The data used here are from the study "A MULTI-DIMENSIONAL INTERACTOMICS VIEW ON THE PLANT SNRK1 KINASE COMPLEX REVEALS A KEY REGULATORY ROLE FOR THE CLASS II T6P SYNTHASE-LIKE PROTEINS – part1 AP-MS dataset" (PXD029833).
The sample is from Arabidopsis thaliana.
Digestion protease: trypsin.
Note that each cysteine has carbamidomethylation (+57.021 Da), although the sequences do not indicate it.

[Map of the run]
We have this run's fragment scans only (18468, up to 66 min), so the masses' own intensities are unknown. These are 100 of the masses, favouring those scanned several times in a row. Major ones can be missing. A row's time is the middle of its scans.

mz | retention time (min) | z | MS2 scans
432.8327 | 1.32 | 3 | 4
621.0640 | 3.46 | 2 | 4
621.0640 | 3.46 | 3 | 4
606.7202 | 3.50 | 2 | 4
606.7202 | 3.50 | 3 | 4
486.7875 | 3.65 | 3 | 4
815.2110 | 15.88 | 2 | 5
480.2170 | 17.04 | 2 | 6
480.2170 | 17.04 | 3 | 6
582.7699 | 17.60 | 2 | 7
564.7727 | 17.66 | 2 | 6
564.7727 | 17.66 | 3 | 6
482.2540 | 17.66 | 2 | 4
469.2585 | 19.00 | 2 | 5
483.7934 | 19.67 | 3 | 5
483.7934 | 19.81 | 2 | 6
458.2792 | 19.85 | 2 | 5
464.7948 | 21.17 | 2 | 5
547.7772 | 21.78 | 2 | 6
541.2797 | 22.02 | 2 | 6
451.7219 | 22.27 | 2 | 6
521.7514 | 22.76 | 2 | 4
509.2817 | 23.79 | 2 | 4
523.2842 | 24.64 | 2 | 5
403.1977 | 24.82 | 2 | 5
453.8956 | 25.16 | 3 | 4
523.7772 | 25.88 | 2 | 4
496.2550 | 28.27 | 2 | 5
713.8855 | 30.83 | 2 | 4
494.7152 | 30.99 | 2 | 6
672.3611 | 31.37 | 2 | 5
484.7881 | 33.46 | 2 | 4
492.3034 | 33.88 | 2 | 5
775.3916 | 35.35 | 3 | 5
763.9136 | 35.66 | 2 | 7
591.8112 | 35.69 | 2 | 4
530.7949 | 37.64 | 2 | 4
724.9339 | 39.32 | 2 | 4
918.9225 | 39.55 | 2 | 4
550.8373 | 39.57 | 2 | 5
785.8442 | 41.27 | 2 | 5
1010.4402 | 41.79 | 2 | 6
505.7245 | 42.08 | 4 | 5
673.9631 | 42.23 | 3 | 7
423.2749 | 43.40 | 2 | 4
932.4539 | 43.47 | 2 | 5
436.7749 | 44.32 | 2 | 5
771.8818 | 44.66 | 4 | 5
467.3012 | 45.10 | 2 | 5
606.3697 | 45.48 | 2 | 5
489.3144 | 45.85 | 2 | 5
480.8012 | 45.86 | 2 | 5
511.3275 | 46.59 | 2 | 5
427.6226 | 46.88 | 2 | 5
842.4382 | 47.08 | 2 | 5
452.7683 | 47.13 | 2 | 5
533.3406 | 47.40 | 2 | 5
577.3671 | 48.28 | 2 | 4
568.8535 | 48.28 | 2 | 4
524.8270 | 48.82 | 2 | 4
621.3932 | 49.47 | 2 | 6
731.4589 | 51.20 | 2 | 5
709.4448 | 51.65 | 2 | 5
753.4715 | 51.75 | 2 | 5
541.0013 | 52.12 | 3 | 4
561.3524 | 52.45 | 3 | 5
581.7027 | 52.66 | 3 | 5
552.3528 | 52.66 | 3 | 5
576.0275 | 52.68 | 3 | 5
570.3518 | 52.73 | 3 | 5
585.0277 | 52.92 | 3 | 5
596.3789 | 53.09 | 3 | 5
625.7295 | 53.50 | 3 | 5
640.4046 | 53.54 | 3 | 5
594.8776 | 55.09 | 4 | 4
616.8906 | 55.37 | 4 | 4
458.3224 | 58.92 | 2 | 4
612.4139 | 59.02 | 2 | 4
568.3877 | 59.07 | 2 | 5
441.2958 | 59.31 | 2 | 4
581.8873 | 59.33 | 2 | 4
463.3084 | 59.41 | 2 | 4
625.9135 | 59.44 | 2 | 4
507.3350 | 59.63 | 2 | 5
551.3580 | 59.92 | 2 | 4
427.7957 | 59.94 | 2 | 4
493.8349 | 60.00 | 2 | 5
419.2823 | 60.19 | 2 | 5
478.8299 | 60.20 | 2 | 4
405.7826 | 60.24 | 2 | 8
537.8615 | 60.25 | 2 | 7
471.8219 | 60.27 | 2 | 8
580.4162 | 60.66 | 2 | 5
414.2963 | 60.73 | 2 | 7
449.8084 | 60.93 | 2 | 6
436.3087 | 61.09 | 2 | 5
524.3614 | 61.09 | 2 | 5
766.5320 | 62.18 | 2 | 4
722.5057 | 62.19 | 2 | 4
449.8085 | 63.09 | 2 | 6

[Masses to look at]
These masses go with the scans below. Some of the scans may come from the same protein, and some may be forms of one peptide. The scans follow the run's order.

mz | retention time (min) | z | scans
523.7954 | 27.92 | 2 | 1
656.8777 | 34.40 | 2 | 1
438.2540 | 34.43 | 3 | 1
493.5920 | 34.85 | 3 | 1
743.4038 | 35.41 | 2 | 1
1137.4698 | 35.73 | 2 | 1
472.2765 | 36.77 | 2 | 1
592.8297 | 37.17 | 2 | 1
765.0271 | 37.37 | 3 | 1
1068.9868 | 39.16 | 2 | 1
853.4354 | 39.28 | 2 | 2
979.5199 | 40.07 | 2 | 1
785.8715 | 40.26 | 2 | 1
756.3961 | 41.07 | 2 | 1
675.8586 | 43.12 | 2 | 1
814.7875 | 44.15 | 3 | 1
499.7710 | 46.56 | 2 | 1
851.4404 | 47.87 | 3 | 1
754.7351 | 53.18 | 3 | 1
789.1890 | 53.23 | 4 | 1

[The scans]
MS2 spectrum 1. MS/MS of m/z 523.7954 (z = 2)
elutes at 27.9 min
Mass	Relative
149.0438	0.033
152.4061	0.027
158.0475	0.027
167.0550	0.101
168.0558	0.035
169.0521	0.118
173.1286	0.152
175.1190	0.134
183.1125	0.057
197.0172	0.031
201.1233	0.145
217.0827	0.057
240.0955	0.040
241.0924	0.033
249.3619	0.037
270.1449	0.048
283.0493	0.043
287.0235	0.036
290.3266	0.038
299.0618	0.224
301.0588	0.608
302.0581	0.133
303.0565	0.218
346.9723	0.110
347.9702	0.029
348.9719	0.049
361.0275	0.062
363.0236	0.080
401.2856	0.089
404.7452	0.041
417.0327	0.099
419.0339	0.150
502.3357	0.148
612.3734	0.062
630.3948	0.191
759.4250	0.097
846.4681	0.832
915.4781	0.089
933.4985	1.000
Candidates:
1) ISSEQTLIR (high)
Source protein: Uncharacterized protein At2g39795, mitochondrial (At2g39795, Q8W487)
What each peak is: y1+ 175.12, y3+ 401.29, y4+ 502.34, y5+ 630.39, y7+ 846.47, y8+ 933.50, b2+ 201.12, b2-H2O+ 183.11, b3-H2O+ 270.14, a2+ 173.13, internal SE 217.08

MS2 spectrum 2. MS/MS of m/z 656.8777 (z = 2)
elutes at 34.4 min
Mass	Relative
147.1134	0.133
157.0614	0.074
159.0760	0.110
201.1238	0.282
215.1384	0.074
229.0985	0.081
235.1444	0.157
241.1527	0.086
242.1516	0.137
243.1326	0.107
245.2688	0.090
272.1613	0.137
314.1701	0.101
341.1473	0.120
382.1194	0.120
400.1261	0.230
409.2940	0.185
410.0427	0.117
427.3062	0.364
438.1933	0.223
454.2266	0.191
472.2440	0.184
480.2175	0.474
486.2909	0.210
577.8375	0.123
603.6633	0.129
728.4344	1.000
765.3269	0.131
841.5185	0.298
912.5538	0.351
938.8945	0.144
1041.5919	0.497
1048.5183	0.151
Candidates:
1) SAIEALPENLKK (high)
Source protein: hypothetical protein (At4g05400, A0A384LFU6)
What each peak is: y1+ 147.11, y6+ 728.43, y7+ 841.52, y8+ 912.55, y9+ 1041.59, y10++ 577.84, b2+ 159.08, b3+ 272.16, b5+ 472.24, b5-H2O+ 454.23, internal IE-CO 215.14, internal IE 243.13, internal AIE 314.17, internal PEN 341.15

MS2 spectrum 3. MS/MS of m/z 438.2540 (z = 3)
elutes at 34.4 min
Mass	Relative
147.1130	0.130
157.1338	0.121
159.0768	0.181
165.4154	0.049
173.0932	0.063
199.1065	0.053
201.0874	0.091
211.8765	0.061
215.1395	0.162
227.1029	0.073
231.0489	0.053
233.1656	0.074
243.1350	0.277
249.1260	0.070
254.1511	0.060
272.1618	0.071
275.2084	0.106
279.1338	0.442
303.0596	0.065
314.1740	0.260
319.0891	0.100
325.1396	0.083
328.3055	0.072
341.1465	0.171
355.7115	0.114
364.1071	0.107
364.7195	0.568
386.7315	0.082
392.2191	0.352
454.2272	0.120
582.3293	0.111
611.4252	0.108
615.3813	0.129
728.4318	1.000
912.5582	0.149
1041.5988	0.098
Same neutral mass as scan 2, in a different charge state and at about the same time. Shared peaks include that scan's b2+, b3+, y1+, y6+, y8+ and y9+.
Candidates:
1) SAIEALPENLKK (high)
Source protein: hypothetical protein (At4g05400, A0A384LFU6)
What each peak is: y1+ 147.11, y2+ 275.21, y6+ 728.43, y6++ 364.72, y8+ 912.56, y9+ 1041.60, b2+ 159.08, b3+ 272.16, y6-H2O++ 355.71, b3-H2O+ 254.15, b5-H2O+ 454.23, internal EA-CO 173.09, internal PE-CO 199.11, internal EA 201.09, internal IE-CO 215.14, internal PE 227.10, internal IE 243.14, internal AIE 314.17, internal PEN 341.15, internal PENLK 582.33

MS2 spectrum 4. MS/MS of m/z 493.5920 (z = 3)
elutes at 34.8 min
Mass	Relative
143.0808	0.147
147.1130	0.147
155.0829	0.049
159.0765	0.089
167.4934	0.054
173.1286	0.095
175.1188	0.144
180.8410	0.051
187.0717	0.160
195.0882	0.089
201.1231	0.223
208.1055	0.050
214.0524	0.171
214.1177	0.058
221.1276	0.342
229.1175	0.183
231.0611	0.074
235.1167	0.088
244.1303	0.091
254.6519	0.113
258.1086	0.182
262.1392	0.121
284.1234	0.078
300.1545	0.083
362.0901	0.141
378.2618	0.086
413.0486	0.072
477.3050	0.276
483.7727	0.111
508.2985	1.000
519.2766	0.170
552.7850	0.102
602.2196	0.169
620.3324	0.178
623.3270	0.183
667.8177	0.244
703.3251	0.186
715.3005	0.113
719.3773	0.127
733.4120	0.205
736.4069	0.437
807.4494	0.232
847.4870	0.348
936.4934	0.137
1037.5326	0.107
Candidates:
1) IDAAATEALDPHVR (high)
Source protein: Serrate RNA effector molecule (SE, Q9ZVD0)
What each peak is: y1+ 175.12, y4+ 508.30, y4++ 254.65, y5+ 623.33, y6+ 736.41, y7+ 807.45, y8+ 936.49, y9+ 1037.53, y9++ 519.28, b2+ 229.12, b3+ 300.15, y6-NH3+ 719.38, a2+ 201.12, internal AA 143.08, internal DA-CO 159.08, internal DA 187.07, internal AAA 214.12, internal PH 235.12, internal AAT 244.13, internal DAA 258.11

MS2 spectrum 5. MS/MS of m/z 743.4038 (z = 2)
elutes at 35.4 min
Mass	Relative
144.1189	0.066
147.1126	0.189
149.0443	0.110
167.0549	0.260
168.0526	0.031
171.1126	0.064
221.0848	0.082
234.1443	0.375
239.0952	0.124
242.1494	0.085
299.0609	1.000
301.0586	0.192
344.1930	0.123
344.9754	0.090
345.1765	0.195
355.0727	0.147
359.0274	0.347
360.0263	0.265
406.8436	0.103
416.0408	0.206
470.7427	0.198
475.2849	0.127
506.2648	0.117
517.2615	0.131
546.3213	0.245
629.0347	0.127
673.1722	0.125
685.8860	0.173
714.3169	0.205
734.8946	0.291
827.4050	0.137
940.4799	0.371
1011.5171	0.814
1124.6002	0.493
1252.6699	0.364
Candidates:
1) DAQRNELLALQSK (high)
Source protein: Ribosomal RNA-processing 7 protein (RRP7, A0A1P8BGF0)
What each peak is: y1+ 147.11, y2+ 234.14, y4+ 475.28, y5+ 546.32, y12++ 685.89, b6+ 714.32, b7+ 827.41, b8+ 940.48, b8++ 470.74, b9+ 1011.52, b9++ 506.26, b10+ 1124.60, b11+ 1252.67, y3-H2O+ 344.19, y3-NH3+ 345.18, precursor-NH3++ 734.89, internal LQ 242.15

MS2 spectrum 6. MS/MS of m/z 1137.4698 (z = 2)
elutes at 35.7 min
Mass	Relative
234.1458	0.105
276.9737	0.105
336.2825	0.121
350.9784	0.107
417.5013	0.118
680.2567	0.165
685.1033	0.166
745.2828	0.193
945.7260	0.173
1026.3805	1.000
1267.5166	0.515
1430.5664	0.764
Candidates:
1) IEEEEDVYQISSGDEDCTR (fairly high)
Source protein: Ribosomal RNA-processing 7 protein (RRP7, A0A1P8BGF0)
What each peak is: y5+ 680.26, y9+ 1026.38, y11+ 1267.52, y12+ 1430.57, b6+ 745.28

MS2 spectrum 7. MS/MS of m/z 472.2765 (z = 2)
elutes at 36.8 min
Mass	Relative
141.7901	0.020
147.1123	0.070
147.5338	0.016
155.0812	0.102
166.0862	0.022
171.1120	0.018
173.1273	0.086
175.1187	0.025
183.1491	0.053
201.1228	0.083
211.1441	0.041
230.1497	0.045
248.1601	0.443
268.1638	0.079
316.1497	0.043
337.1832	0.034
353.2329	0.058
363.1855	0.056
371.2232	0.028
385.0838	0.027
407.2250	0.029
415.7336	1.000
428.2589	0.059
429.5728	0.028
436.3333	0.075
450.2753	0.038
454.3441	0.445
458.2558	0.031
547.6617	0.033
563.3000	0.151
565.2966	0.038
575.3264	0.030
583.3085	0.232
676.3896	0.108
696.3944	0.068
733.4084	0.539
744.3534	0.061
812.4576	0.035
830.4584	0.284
Candidates:
1) LPGLSLDTK (high)
Source protein: Fcf2 pre-rRNA processing protein (At5g30495, F4KCY1)
What each peak is: y1+ 147.11, y2+ 248.16, y3+ 363.19, y5+ 563.30, y6+ 676.39, y7+ 733.41, y8+ 830.46, y8++ 415.73, b2+ 211.14, b3+ 268.16, b7+ 696.39, y2-H2O+ 230.15, y4-H2O+ 458.26, y8-H2O+ 812.46, y8-NH3++ 407.23, b5-H2O+ 450.28, a2+ 183.15, internal PG 155.08, internal GL 171.11, internal LS-CO 173.13, internal LS 201.12, internal SLD 316.15, internal PGLSLD 583.31

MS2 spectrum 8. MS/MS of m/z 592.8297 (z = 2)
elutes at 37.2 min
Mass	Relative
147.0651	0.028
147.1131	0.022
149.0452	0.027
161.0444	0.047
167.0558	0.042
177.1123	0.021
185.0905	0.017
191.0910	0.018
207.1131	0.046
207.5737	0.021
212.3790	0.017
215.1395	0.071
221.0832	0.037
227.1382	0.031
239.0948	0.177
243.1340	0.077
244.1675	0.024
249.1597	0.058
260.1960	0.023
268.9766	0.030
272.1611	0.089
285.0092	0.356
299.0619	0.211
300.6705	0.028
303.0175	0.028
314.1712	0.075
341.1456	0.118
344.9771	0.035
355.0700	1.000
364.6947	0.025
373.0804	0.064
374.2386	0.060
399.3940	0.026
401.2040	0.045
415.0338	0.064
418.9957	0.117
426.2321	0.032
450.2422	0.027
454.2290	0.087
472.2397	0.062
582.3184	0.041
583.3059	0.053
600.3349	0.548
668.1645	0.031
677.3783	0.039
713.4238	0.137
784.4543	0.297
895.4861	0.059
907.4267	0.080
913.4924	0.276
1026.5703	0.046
Against scan 3, the neutral mass is about 128.10 Da lighter. Recurring here: that scan's b3+ and y1+. Moved by the same mass, divided by the ion's charge: that scan's y6+ to 600.33 (y5+ here), y6++ to 300.67 (y5++ here), y8+ to 784.45 (y7+ here), y9+ to 913.49 (y8+ here).
Candidates:
1) SAIEALPENLK (high)
Source protein: hypothetical protein (At4g05400, A0A384LFU6)
What each peak is: y1+ 147.11, y2+ 260.20, y3+ 374.24, y5+ 600.33, y5++ 300.67, y6+ 713.42, y7+ 784.45, y8+ 913.49, y9+ 1026.57, b3+ 272.16, b4+ 401.20, b5+ 472.24, y5-H2O+ 582.32, y5-NH3+ 583.31, y8-H2O+ 895.49, b5-H2O+ 454.23, a3+ 244.17, internal AIE 314.17, internal PEN 341.15

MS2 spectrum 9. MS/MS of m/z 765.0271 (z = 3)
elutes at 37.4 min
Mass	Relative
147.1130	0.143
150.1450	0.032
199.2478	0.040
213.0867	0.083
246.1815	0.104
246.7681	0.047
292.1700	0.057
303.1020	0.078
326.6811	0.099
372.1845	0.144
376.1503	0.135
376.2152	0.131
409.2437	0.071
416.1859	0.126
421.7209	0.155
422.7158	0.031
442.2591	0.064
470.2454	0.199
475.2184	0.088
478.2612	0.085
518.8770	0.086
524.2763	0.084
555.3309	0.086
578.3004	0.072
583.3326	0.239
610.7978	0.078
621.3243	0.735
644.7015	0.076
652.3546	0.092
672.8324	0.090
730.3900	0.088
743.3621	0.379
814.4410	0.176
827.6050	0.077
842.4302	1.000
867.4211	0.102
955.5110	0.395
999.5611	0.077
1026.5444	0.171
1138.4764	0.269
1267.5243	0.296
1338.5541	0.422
Candidates:
1) RNAQLCVLAEDCNQPDYVK (high)
Source protein: Small ribosomal subunit protein eS12y (RPS12C, Q9SKZ3)
What each peak is: y1+ 147.11, y2+ 246.18, y3+ 409.24, y4+ 524.28, y5+ 621.32, y9+ 1138.48, y10+ 1267.52, y11+ 1338.55, b4+ 470.25, b5+ 583.33, b5++ 292.17, b6+ 743.36, b6++ 372.18, b7+ 842.43, b7++ 421.72, b8+ 955.51, b8++ 478.26, b9+ 1026.54, b10++ 578.30, a7+ 814.44, internal PD 213.09, internal PDY 376.15, internal PDYV 475.22

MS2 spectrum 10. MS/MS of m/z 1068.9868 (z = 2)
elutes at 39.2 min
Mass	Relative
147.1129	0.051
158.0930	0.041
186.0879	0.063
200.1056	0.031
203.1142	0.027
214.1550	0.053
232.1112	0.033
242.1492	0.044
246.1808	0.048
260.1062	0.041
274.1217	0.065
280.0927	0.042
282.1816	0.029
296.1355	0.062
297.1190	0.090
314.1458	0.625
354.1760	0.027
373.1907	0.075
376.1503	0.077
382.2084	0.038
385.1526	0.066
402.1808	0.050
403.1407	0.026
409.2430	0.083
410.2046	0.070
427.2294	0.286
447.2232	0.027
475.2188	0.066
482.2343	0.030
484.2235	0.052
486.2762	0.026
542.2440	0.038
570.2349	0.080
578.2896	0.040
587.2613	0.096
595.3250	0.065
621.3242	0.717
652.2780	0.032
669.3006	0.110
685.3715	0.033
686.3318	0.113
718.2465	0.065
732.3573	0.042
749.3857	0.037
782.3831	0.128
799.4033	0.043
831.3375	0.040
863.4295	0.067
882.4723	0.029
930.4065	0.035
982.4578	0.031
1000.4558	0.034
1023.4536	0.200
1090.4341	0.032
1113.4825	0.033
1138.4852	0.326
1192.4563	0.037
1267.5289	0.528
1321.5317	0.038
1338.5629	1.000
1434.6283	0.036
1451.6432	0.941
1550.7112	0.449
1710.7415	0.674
Against scan 9, the neutral mass is about 156.10 Da lighter. Shared peaks include scan 9's y1+, y2+, y3+, y5+, y9+, y10+ and y11+. Shifted by that mass: scan 9's b4+ to 314.15 (b3+ here), b5+ to 427.23 (b4+ here), b6+ to 587.26 (b5+ here), b7+ to 686.33 (b6+ here), b8+ to 799.40 (b7+ here).
Candidates:
1) NAQLCVLAEDCNQPDYVK (high)
Source protein: Small ribosomal subunit protein eS12y (RPS12C, Q9SKZ3)
What each peak is: y1+ 147.11, y2+ 246.18, y3+ 409.24, y5+ 621.32, y6+ 749.39, y7+ 863.43, y8+ 1023.45, y9+ 1138.49, y10+ 1267.53, y11+ 1338.56, y12+ 1451.64, y13+ 1550.71, y14+ 1710.74, b2+ 186.09, b3+ 314.15, b4+ 427.23, b5+ 587.26, b6+ 686.33, b7+ 799.40, y6-NH3+ 732.36, y11-NH3+ 1321.53, y12-NH3+ 1434.63, b3-H2O+ 296.14, b3-NH3+ 297.12, b4-NH3+ 410.20, b5-NH3+ 570.23, b6-NH3+ 669.30, b7-NH3+ 782.38, b9-NH3+ 982.46, a2+ 158.09, internal QL-CO 214.16, internal CV-CO 232.11, internal QL 242.15, internal CV 260.11, internal LC 274.12, internal LCV 373.19, internal PDY 376.15, internal QLC 402.18, internal CNQ 403.14, internal PDYV 475.22, internal LCVL 486.28

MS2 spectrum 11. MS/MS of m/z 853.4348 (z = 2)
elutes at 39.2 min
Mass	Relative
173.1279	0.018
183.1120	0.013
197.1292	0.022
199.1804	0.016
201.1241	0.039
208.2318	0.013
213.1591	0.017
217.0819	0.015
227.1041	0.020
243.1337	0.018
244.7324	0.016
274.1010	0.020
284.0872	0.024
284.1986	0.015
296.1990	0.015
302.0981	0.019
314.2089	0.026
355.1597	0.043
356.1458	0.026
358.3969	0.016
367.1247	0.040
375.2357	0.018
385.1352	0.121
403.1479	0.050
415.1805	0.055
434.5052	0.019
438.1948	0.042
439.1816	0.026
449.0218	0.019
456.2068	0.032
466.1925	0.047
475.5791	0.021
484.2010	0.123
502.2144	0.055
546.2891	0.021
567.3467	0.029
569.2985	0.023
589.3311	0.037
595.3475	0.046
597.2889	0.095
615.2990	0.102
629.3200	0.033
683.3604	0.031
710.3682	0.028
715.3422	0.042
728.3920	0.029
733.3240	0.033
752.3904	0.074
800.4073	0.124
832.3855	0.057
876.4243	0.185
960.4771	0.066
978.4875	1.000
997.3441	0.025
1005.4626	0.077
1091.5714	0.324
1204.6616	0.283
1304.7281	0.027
Candidates:
1) EGDTVLLPEYGGTQVK (fairly high)
Source protein: 10 kDa chaperonin, mitochondrial (CPN10, P34893)
What each peak is: y6+ 589.33, y7+ 752.39, y9+ 978.49, y10+ 1091.57, y10++ 546.29, y11+ 1204.66, b3+ 302.10, b4+ 403.15, b5+ 502.21, b6+ 615.30, y9-H2O+ 960.48, b3-H2O+ 284.09, b4-H2O+ 385.14, b5-H2O+ 484.20, b6-H2O+ 597.29, b7-H2O+ 710.37, a3+ 274.10, internal TV-CO 173.13, internal TV-H2O 183.11, internal TV 201.12, internal VL 213.16, internal DT 217.08, internal PE 227.10, internal TVL-H2O 296.20, internal TVL 314.21

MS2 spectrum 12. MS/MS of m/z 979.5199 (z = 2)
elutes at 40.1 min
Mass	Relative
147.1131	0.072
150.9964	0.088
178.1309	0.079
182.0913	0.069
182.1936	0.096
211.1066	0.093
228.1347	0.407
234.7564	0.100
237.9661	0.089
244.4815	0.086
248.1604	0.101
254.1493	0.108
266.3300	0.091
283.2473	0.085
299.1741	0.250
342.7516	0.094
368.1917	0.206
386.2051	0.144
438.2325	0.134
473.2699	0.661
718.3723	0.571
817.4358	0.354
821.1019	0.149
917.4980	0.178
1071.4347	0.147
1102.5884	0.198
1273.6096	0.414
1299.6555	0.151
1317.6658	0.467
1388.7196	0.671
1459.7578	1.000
Candidates:
1) VQASIAANTWVVSGTPQTK (high)
Source protein: Nascent polypeptide-associated complex subunit beta (At1g73230, Q9CAT7)
What each peak is: y1+ 147.11, y2+ 248.16, y4+ 473.27, y7+ 718.37, y8+ 817.44, y10+ 1102.59, y12+ 1317.67, y13+ 1388.72, y14+ 1459.76, b2+ 228.13, b3+ 299.17, b4+ 386.21, y12-H2O+ 1299.66, b2-NH3+ 211.11, b4-H2O+ 368.19

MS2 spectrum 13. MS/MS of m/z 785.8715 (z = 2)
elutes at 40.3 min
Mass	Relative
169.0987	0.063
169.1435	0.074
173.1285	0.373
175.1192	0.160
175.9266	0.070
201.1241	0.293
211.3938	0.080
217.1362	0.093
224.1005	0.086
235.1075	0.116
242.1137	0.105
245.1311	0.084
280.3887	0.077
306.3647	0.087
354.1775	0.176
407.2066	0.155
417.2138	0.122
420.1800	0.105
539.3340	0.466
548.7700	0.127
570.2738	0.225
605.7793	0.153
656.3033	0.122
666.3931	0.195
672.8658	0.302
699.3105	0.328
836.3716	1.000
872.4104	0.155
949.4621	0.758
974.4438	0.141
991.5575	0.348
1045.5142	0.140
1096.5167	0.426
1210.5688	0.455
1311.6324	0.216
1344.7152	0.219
Candidates:
1) ASTTNFLHEYMTR (high)
Source protein: Uncharacterized protein At2g39795, mitochondrial (At2g39795, Q8W487)
What each peak is: y1+ 175.12, y3+ 407.21, y4+ 570.27, y5+ 699.31, y6+ 836.37, y7+ 949.46, y8+ 1096.52, y8++ 548.77, y9+ 1210.57, y9++ 605.78, y10+ 1311.63, y10++ 656.30, b8+ 872.41, b3-H2O+ 242.11

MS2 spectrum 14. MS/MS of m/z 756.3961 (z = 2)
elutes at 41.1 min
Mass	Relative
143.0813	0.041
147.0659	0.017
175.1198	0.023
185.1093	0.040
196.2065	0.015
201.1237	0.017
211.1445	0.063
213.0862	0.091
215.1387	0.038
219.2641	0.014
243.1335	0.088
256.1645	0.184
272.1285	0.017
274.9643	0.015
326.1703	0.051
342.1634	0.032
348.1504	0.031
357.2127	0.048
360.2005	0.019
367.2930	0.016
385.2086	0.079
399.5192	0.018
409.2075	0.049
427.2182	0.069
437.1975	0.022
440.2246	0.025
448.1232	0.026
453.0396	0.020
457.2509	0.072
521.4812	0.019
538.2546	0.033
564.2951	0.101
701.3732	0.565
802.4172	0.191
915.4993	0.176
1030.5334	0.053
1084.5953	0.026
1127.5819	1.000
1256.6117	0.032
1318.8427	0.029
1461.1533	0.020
Candidates:
1) AALEPDLTPFPANR (high)
Source protein: hypothetical protein (At4g05400, A0A384LFU6)
What each peak is: y1+ 175.12, y3+ 360.20, y4+ 457.25, y6+ 701.37, y7+ 802.42, y8+ 915.50, y9+ 1030.53, y10+ 1127.58, y10++ 564.30, y11+ 1256.61, b2+ 143.08, b3+ 256.16, b4+ 385.21, y4-NH3+ 440.22, a4+ 357.21, internal PD 213.09, internal LT 215.14, internal LE 243.13, internal PDL 326.17, internal PDLT 427.22

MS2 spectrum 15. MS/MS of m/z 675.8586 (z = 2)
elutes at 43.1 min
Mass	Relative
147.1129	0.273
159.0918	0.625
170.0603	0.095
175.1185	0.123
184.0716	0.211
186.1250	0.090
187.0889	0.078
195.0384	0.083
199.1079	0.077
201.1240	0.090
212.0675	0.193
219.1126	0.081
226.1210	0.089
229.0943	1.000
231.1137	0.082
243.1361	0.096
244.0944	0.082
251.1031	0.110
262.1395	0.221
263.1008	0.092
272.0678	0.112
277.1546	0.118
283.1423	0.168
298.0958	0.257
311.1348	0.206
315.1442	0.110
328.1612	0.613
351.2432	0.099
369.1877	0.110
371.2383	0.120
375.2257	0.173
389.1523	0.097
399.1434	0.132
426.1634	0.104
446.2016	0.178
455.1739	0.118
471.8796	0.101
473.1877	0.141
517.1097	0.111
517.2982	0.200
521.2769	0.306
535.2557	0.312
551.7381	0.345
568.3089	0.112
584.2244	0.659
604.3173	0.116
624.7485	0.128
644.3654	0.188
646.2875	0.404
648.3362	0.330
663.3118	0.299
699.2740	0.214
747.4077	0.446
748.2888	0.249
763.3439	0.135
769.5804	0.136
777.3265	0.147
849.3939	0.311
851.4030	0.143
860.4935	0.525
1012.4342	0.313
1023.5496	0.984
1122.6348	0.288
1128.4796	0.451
Candidates:
1) NNVYLVMGAIEK (high)
Source protein: Nitrilase 2 (NIT2, P32962)
What each peak is: y1+ 147.11, y5+ 517.30, y6+ 648.34, y7+ 747.41, y8+ 860.49, y9+ 1023.55, y10+ 1122.63, b2+ 229.09, b3+ 328.16, b5+ 604.32, b2-NH3+ 212.07, b3-NH3+ 311.13
Probably co-isolated: HCTGQYFDYWQCIDK, 3+, precursor 674.28. Ions: y2+ 262.14, b2+ 298.10, y3+ 375.23, b3+ 399.14, y4+ 535.26, b5+ 584.22, y5+ 663.31, y6+ 849.39

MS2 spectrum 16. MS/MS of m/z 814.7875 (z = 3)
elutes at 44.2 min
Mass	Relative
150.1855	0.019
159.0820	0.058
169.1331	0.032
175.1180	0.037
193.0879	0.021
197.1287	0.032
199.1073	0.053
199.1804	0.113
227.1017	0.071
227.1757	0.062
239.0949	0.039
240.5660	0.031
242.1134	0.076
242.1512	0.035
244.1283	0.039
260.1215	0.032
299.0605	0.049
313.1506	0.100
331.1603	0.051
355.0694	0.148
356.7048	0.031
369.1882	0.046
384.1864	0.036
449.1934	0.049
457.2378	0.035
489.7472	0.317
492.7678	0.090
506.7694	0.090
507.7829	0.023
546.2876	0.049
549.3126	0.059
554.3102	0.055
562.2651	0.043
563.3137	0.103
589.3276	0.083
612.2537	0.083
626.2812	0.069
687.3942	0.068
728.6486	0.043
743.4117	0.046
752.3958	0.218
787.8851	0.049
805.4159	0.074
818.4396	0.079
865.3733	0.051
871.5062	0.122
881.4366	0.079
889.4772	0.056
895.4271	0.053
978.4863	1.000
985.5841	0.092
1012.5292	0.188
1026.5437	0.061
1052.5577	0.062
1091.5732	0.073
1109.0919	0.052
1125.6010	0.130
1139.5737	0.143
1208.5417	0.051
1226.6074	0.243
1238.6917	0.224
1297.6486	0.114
Against scan 11, the neutral mass is about 736.49 Da heavier. Shared peaks include that scan's y6+, y7+, y9+, y10+ and y10++. Moved by the same mass: scan 11's b5+ to 1238.69 (b12+ here).
Candidates:
1) LIPVSVKEGDTVLLPEYGGTQVK (fairly high)
Source protein: 10 kDa chaperonin, mitochondrial (CPN10, P34893)
What each peak is: y6+ 589.33, y7+ 752.40, y8+ 881.44, y9+ 978.49, y9++ 489.75, y10+ 1091.57, y10++ 546.29, b2+ 227.18, b12+ 1238.69, b20-NH3++ 1026.54, a2+ 199.18

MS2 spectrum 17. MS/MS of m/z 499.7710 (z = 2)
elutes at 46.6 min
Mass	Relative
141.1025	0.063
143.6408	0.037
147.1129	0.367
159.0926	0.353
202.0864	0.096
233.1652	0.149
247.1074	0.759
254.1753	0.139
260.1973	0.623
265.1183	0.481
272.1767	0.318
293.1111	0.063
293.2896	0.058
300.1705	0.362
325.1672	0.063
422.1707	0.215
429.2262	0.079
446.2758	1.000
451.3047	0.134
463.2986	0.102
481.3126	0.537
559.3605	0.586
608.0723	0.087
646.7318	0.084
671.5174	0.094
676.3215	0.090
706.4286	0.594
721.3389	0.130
Candidates:
1) EYFLWLK (high)
Source protein: Uncharacterized protein At2g39795, mitochondrial (At2g39795, Q8W487)
What each peak is: y1+ 147.11, y2+ 260.20, y3+ 446.28, y4+ 559.36, y5+ 706.43, b2+ 293.11, b3-H2O+ 422.17, b5-H2O+ 721.34, a2+ 265.12, internal LW-CO 272.18, internal LW 300.17, Imm-W 159.09

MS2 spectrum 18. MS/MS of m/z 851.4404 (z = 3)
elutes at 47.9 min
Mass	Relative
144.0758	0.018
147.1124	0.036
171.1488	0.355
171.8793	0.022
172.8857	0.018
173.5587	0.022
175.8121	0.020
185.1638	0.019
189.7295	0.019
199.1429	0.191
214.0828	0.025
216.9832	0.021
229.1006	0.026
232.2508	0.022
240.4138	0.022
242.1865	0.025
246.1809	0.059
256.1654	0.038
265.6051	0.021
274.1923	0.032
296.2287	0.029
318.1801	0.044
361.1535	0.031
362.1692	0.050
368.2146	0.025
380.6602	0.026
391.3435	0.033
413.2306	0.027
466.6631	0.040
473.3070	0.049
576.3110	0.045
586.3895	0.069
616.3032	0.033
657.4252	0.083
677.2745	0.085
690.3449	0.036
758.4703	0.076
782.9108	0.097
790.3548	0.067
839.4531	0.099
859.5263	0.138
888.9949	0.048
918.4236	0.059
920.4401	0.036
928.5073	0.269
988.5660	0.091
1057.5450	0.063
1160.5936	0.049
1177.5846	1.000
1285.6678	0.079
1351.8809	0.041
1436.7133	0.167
Candidates:
1) VVGCSCLVIKDFGEETTALNIVK (high)
Source protein: Small ribosomal subunit protein eS12y (RPS12C, Q9SKZ3)
What each peak is: y1+ 147.11, y2+ 246.18, y4+ 473.31, y5+ 586.39, y6+ 657.43, y7+ 758.47, y8+ 859.53, y9+ 988.57, y13+ 1436.71, y14++ 782.91, y15++ 839.45, y16++ 888.99, y21++ 1177.58, b2+ 199.14, b3+ 256.17, b11++ 616.30, a2+ 171.15, internal IK 242.19, internal SCL 361.15

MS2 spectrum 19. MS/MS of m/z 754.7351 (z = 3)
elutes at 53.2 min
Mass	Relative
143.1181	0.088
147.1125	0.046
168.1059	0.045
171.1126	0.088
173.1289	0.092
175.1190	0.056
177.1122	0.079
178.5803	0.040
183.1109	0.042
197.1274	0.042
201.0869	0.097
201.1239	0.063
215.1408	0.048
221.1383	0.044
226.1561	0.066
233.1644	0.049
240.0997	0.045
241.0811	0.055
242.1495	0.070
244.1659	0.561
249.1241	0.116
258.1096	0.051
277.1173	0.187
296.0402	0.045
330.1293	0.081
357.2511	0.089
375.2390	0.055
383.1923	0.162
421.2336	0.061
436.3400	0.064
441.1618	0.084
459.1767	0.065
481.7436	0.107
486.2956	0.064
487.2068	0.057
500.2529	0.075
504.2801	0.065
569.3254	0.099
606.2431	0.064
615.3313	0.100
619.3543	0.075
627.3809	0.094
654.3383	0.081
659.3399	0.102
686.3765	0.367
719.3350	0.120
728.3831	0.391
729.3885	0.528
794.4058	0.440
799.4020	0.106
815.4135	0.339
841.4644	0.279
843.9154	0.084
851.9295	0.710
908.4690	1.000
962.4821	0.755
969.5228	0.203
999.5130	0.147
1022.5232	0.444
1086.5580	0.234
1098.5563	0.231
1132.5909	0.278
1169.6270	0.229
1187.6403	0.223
Candidates:
1) IGTPGLDYISLGIFEAEELPK (high)
Source protein: hypothetical protein (At4g05400, A0A384LFU6)
What each peak is: y1+ 147.11, y2+ 244.17, y3+ 357.25, y4+ 486.30, y5+ 615.33, y6+ 686.38, y7+ 815.41, y8+ 962.48, y8++ 481.74, y10+ 1132.59, b2+ 171.11, b7+ 654.34, b12+ 1187.64, y2-H2O+ 226.16, b8-H2O+ 799.40, b10-H2O+ 999.51, b12-H2O+ 1169.63, a2+ 143.12, internal EAE 330.13, internal PGLD 383.19, internal PGLDYI 659.34
Probably co-isolated: KIDEEILQEVINMGFDRNHLIESLR, 4+, precursor 753.65. Ions: y1+ 175.12, y4+ 504.28, b6+ 728.38, b7+ 841.46, b8+ 969.52

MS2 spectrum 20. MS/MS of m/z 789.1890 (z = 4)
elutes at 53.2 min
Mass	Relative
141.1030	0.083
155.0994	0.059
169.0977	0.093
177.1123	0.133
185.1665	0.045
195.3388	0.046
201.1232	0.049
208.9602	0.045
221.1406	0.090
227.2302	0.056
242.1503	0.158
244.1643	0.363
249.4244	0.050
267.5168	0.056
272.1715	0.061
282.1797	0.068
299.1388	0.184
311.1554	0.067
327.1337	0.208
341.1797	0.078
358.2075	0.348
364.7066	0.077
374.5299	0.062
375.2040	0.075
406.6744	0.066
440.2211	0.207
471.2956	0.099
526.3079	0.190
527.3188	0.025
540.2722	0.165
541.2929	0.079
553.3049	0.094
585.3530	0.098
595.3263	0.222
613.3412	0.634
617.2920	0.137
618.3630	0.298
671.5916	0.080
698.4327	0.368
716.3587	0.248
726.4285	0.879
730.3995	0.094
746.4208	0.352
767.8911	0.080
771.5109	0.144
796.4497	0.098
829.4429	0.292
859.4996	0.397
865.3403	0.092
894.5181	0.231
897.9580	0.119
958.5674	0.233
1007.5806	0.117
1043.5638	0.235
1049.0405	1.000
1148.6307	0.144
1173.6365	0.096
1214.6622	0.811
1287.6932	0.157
Candidates:
1) RVGVNSIPAIEEVNIFKDDVVIQFINPK (high)
Source protein: Nascent polypeptide-associated complex subunit beta (At1g73230, Q9CAT7)
What each peak is: y2+ 244.16, y3+ 358.21, y4+ 471.30, y5+ 618.36, y6+ 746.42, y7+ 859.50, y8+ 958.57, y11+ 1287.69, y21++ 1214.66, b5+ 526.31, b6+ 613.34, b7+ 726.43, b9+ 894.52, b10+ 1007.58, b15++ 796.45, b19++ 1049.04, y3-NH3+ 341.18, b6-H2O+ 595.33, a7+ 698.43, internal PA-CO 141.10, internal PA 169.10, internal SI 201.12, internal IQ 242.15, internal IPA 282.18, internal NIF 375.20
Probably co-isolated: YYILPDSLNLETLLVEDTPR, 3+, precursor 788.75. Ions: y2+ 272.17, b2+ 327.13, b3+ 440.22, b4+ 553.30, y5+ 617.29, y6+ 716.36, y7+ 829.44

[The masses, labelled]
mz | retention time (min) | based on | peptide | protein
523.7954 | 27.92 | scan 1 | ISSEQTLIR | At2g39795
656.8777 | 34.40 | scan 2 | SAIEALPENLKK | hypothetical protein (A0A384LFU6)
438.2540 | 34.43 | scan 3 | SAIEALPENLKK | hypothetical protein (A0A384LFU6)
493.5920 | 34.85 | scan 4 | IDAAATEALDPHVR | SE
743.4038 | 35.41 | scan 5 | DAQRNELLALQSK | RRP7
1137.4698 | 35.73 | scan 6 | IEEEEDVYQISSGDEDCTR | RRP7
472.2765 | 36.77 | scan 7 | LPGLSLDTK | Fcf2 pre-rRNA processing protein (F4KCY1)
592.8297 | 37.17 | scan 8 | SAIEALPENLK | hypothetical protein (A0A384LFU6)
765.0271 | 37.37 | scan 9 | RNAQLCVLAEDCNQPDYVK | RPS12C
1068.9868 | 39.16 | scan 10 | NAQLCVLAEDCNQPDYVK | RPS12C
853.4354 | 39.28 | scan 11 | EGDTVLLPEYGGTQVK | CPN10
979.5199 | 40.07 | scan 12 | VQASIAANTWVVSGTPQTK | At1g73230
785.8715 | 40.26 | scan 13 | ASTTNFLHEYMTR | At2g39795
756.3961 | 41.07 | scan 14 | AALEPDLTPFPANR | hypothetical protein (A0A384LFU6)
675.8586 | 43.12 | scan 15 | NNVYLVMGAIEK | NIT2
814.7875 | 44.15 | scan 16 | LIPVSVKEGDTVLLPEYGGTQVK | CPN10
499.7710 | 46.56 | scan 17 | EYFLWLK | At2g39795
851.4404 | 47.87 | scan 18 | VVGCSCLVIKDFGEETTALNIVK | RPS12C
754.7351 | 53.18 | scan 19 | IGTPGLDYISLGIFEAEELPK | hypothetical protein (A0A384LFU6)
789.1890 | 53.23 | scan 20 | RVGVNSIPAIEEVNIFKDDVVIQFINPK | At1g73230

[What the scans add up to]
- Scans 1, 13 and 17: 3 peptides of Uncharacterized protein At2g39795, mitochondrial (At2g39795, Q8W487). These scans cover residues 59-67, 219-231 and 236-242 of its 250 residues.
- Scans 2, 3, 8, 14 and 19: 4 peptides of hypothetical protein (At4g05400, A0A384LFU6). These scans cover residues 136-156 and 195-220 of its 250 residues.
- Scans 5 and 6: 2 peptides of Ribosomal RNA-processing 7 protein (RRP7, A0A1P8BGF0). These scans cover residues 172-190 and 293-305 of its 325 residues.
- Scans 9, 10 and 18: 3 peptides of Small ribosomal subunit protein eS12y (RPS12C, Q9SKZ3). These scans cover residues 58-76 and 116-138 of its 144 residues.
- Scans 11 and 16: 2 peptides of 10 kDa chaperonin, mitochondrial (CPN10, P34893). These scans cover residues 55-77 of its 98 residues.
- Scans 12 and 20: 2 peptides of Nascent polypeptide-associated complex subunit beta (At1g73230, Q9CAT7). These scans cover residues 45-91 of its 165 residues.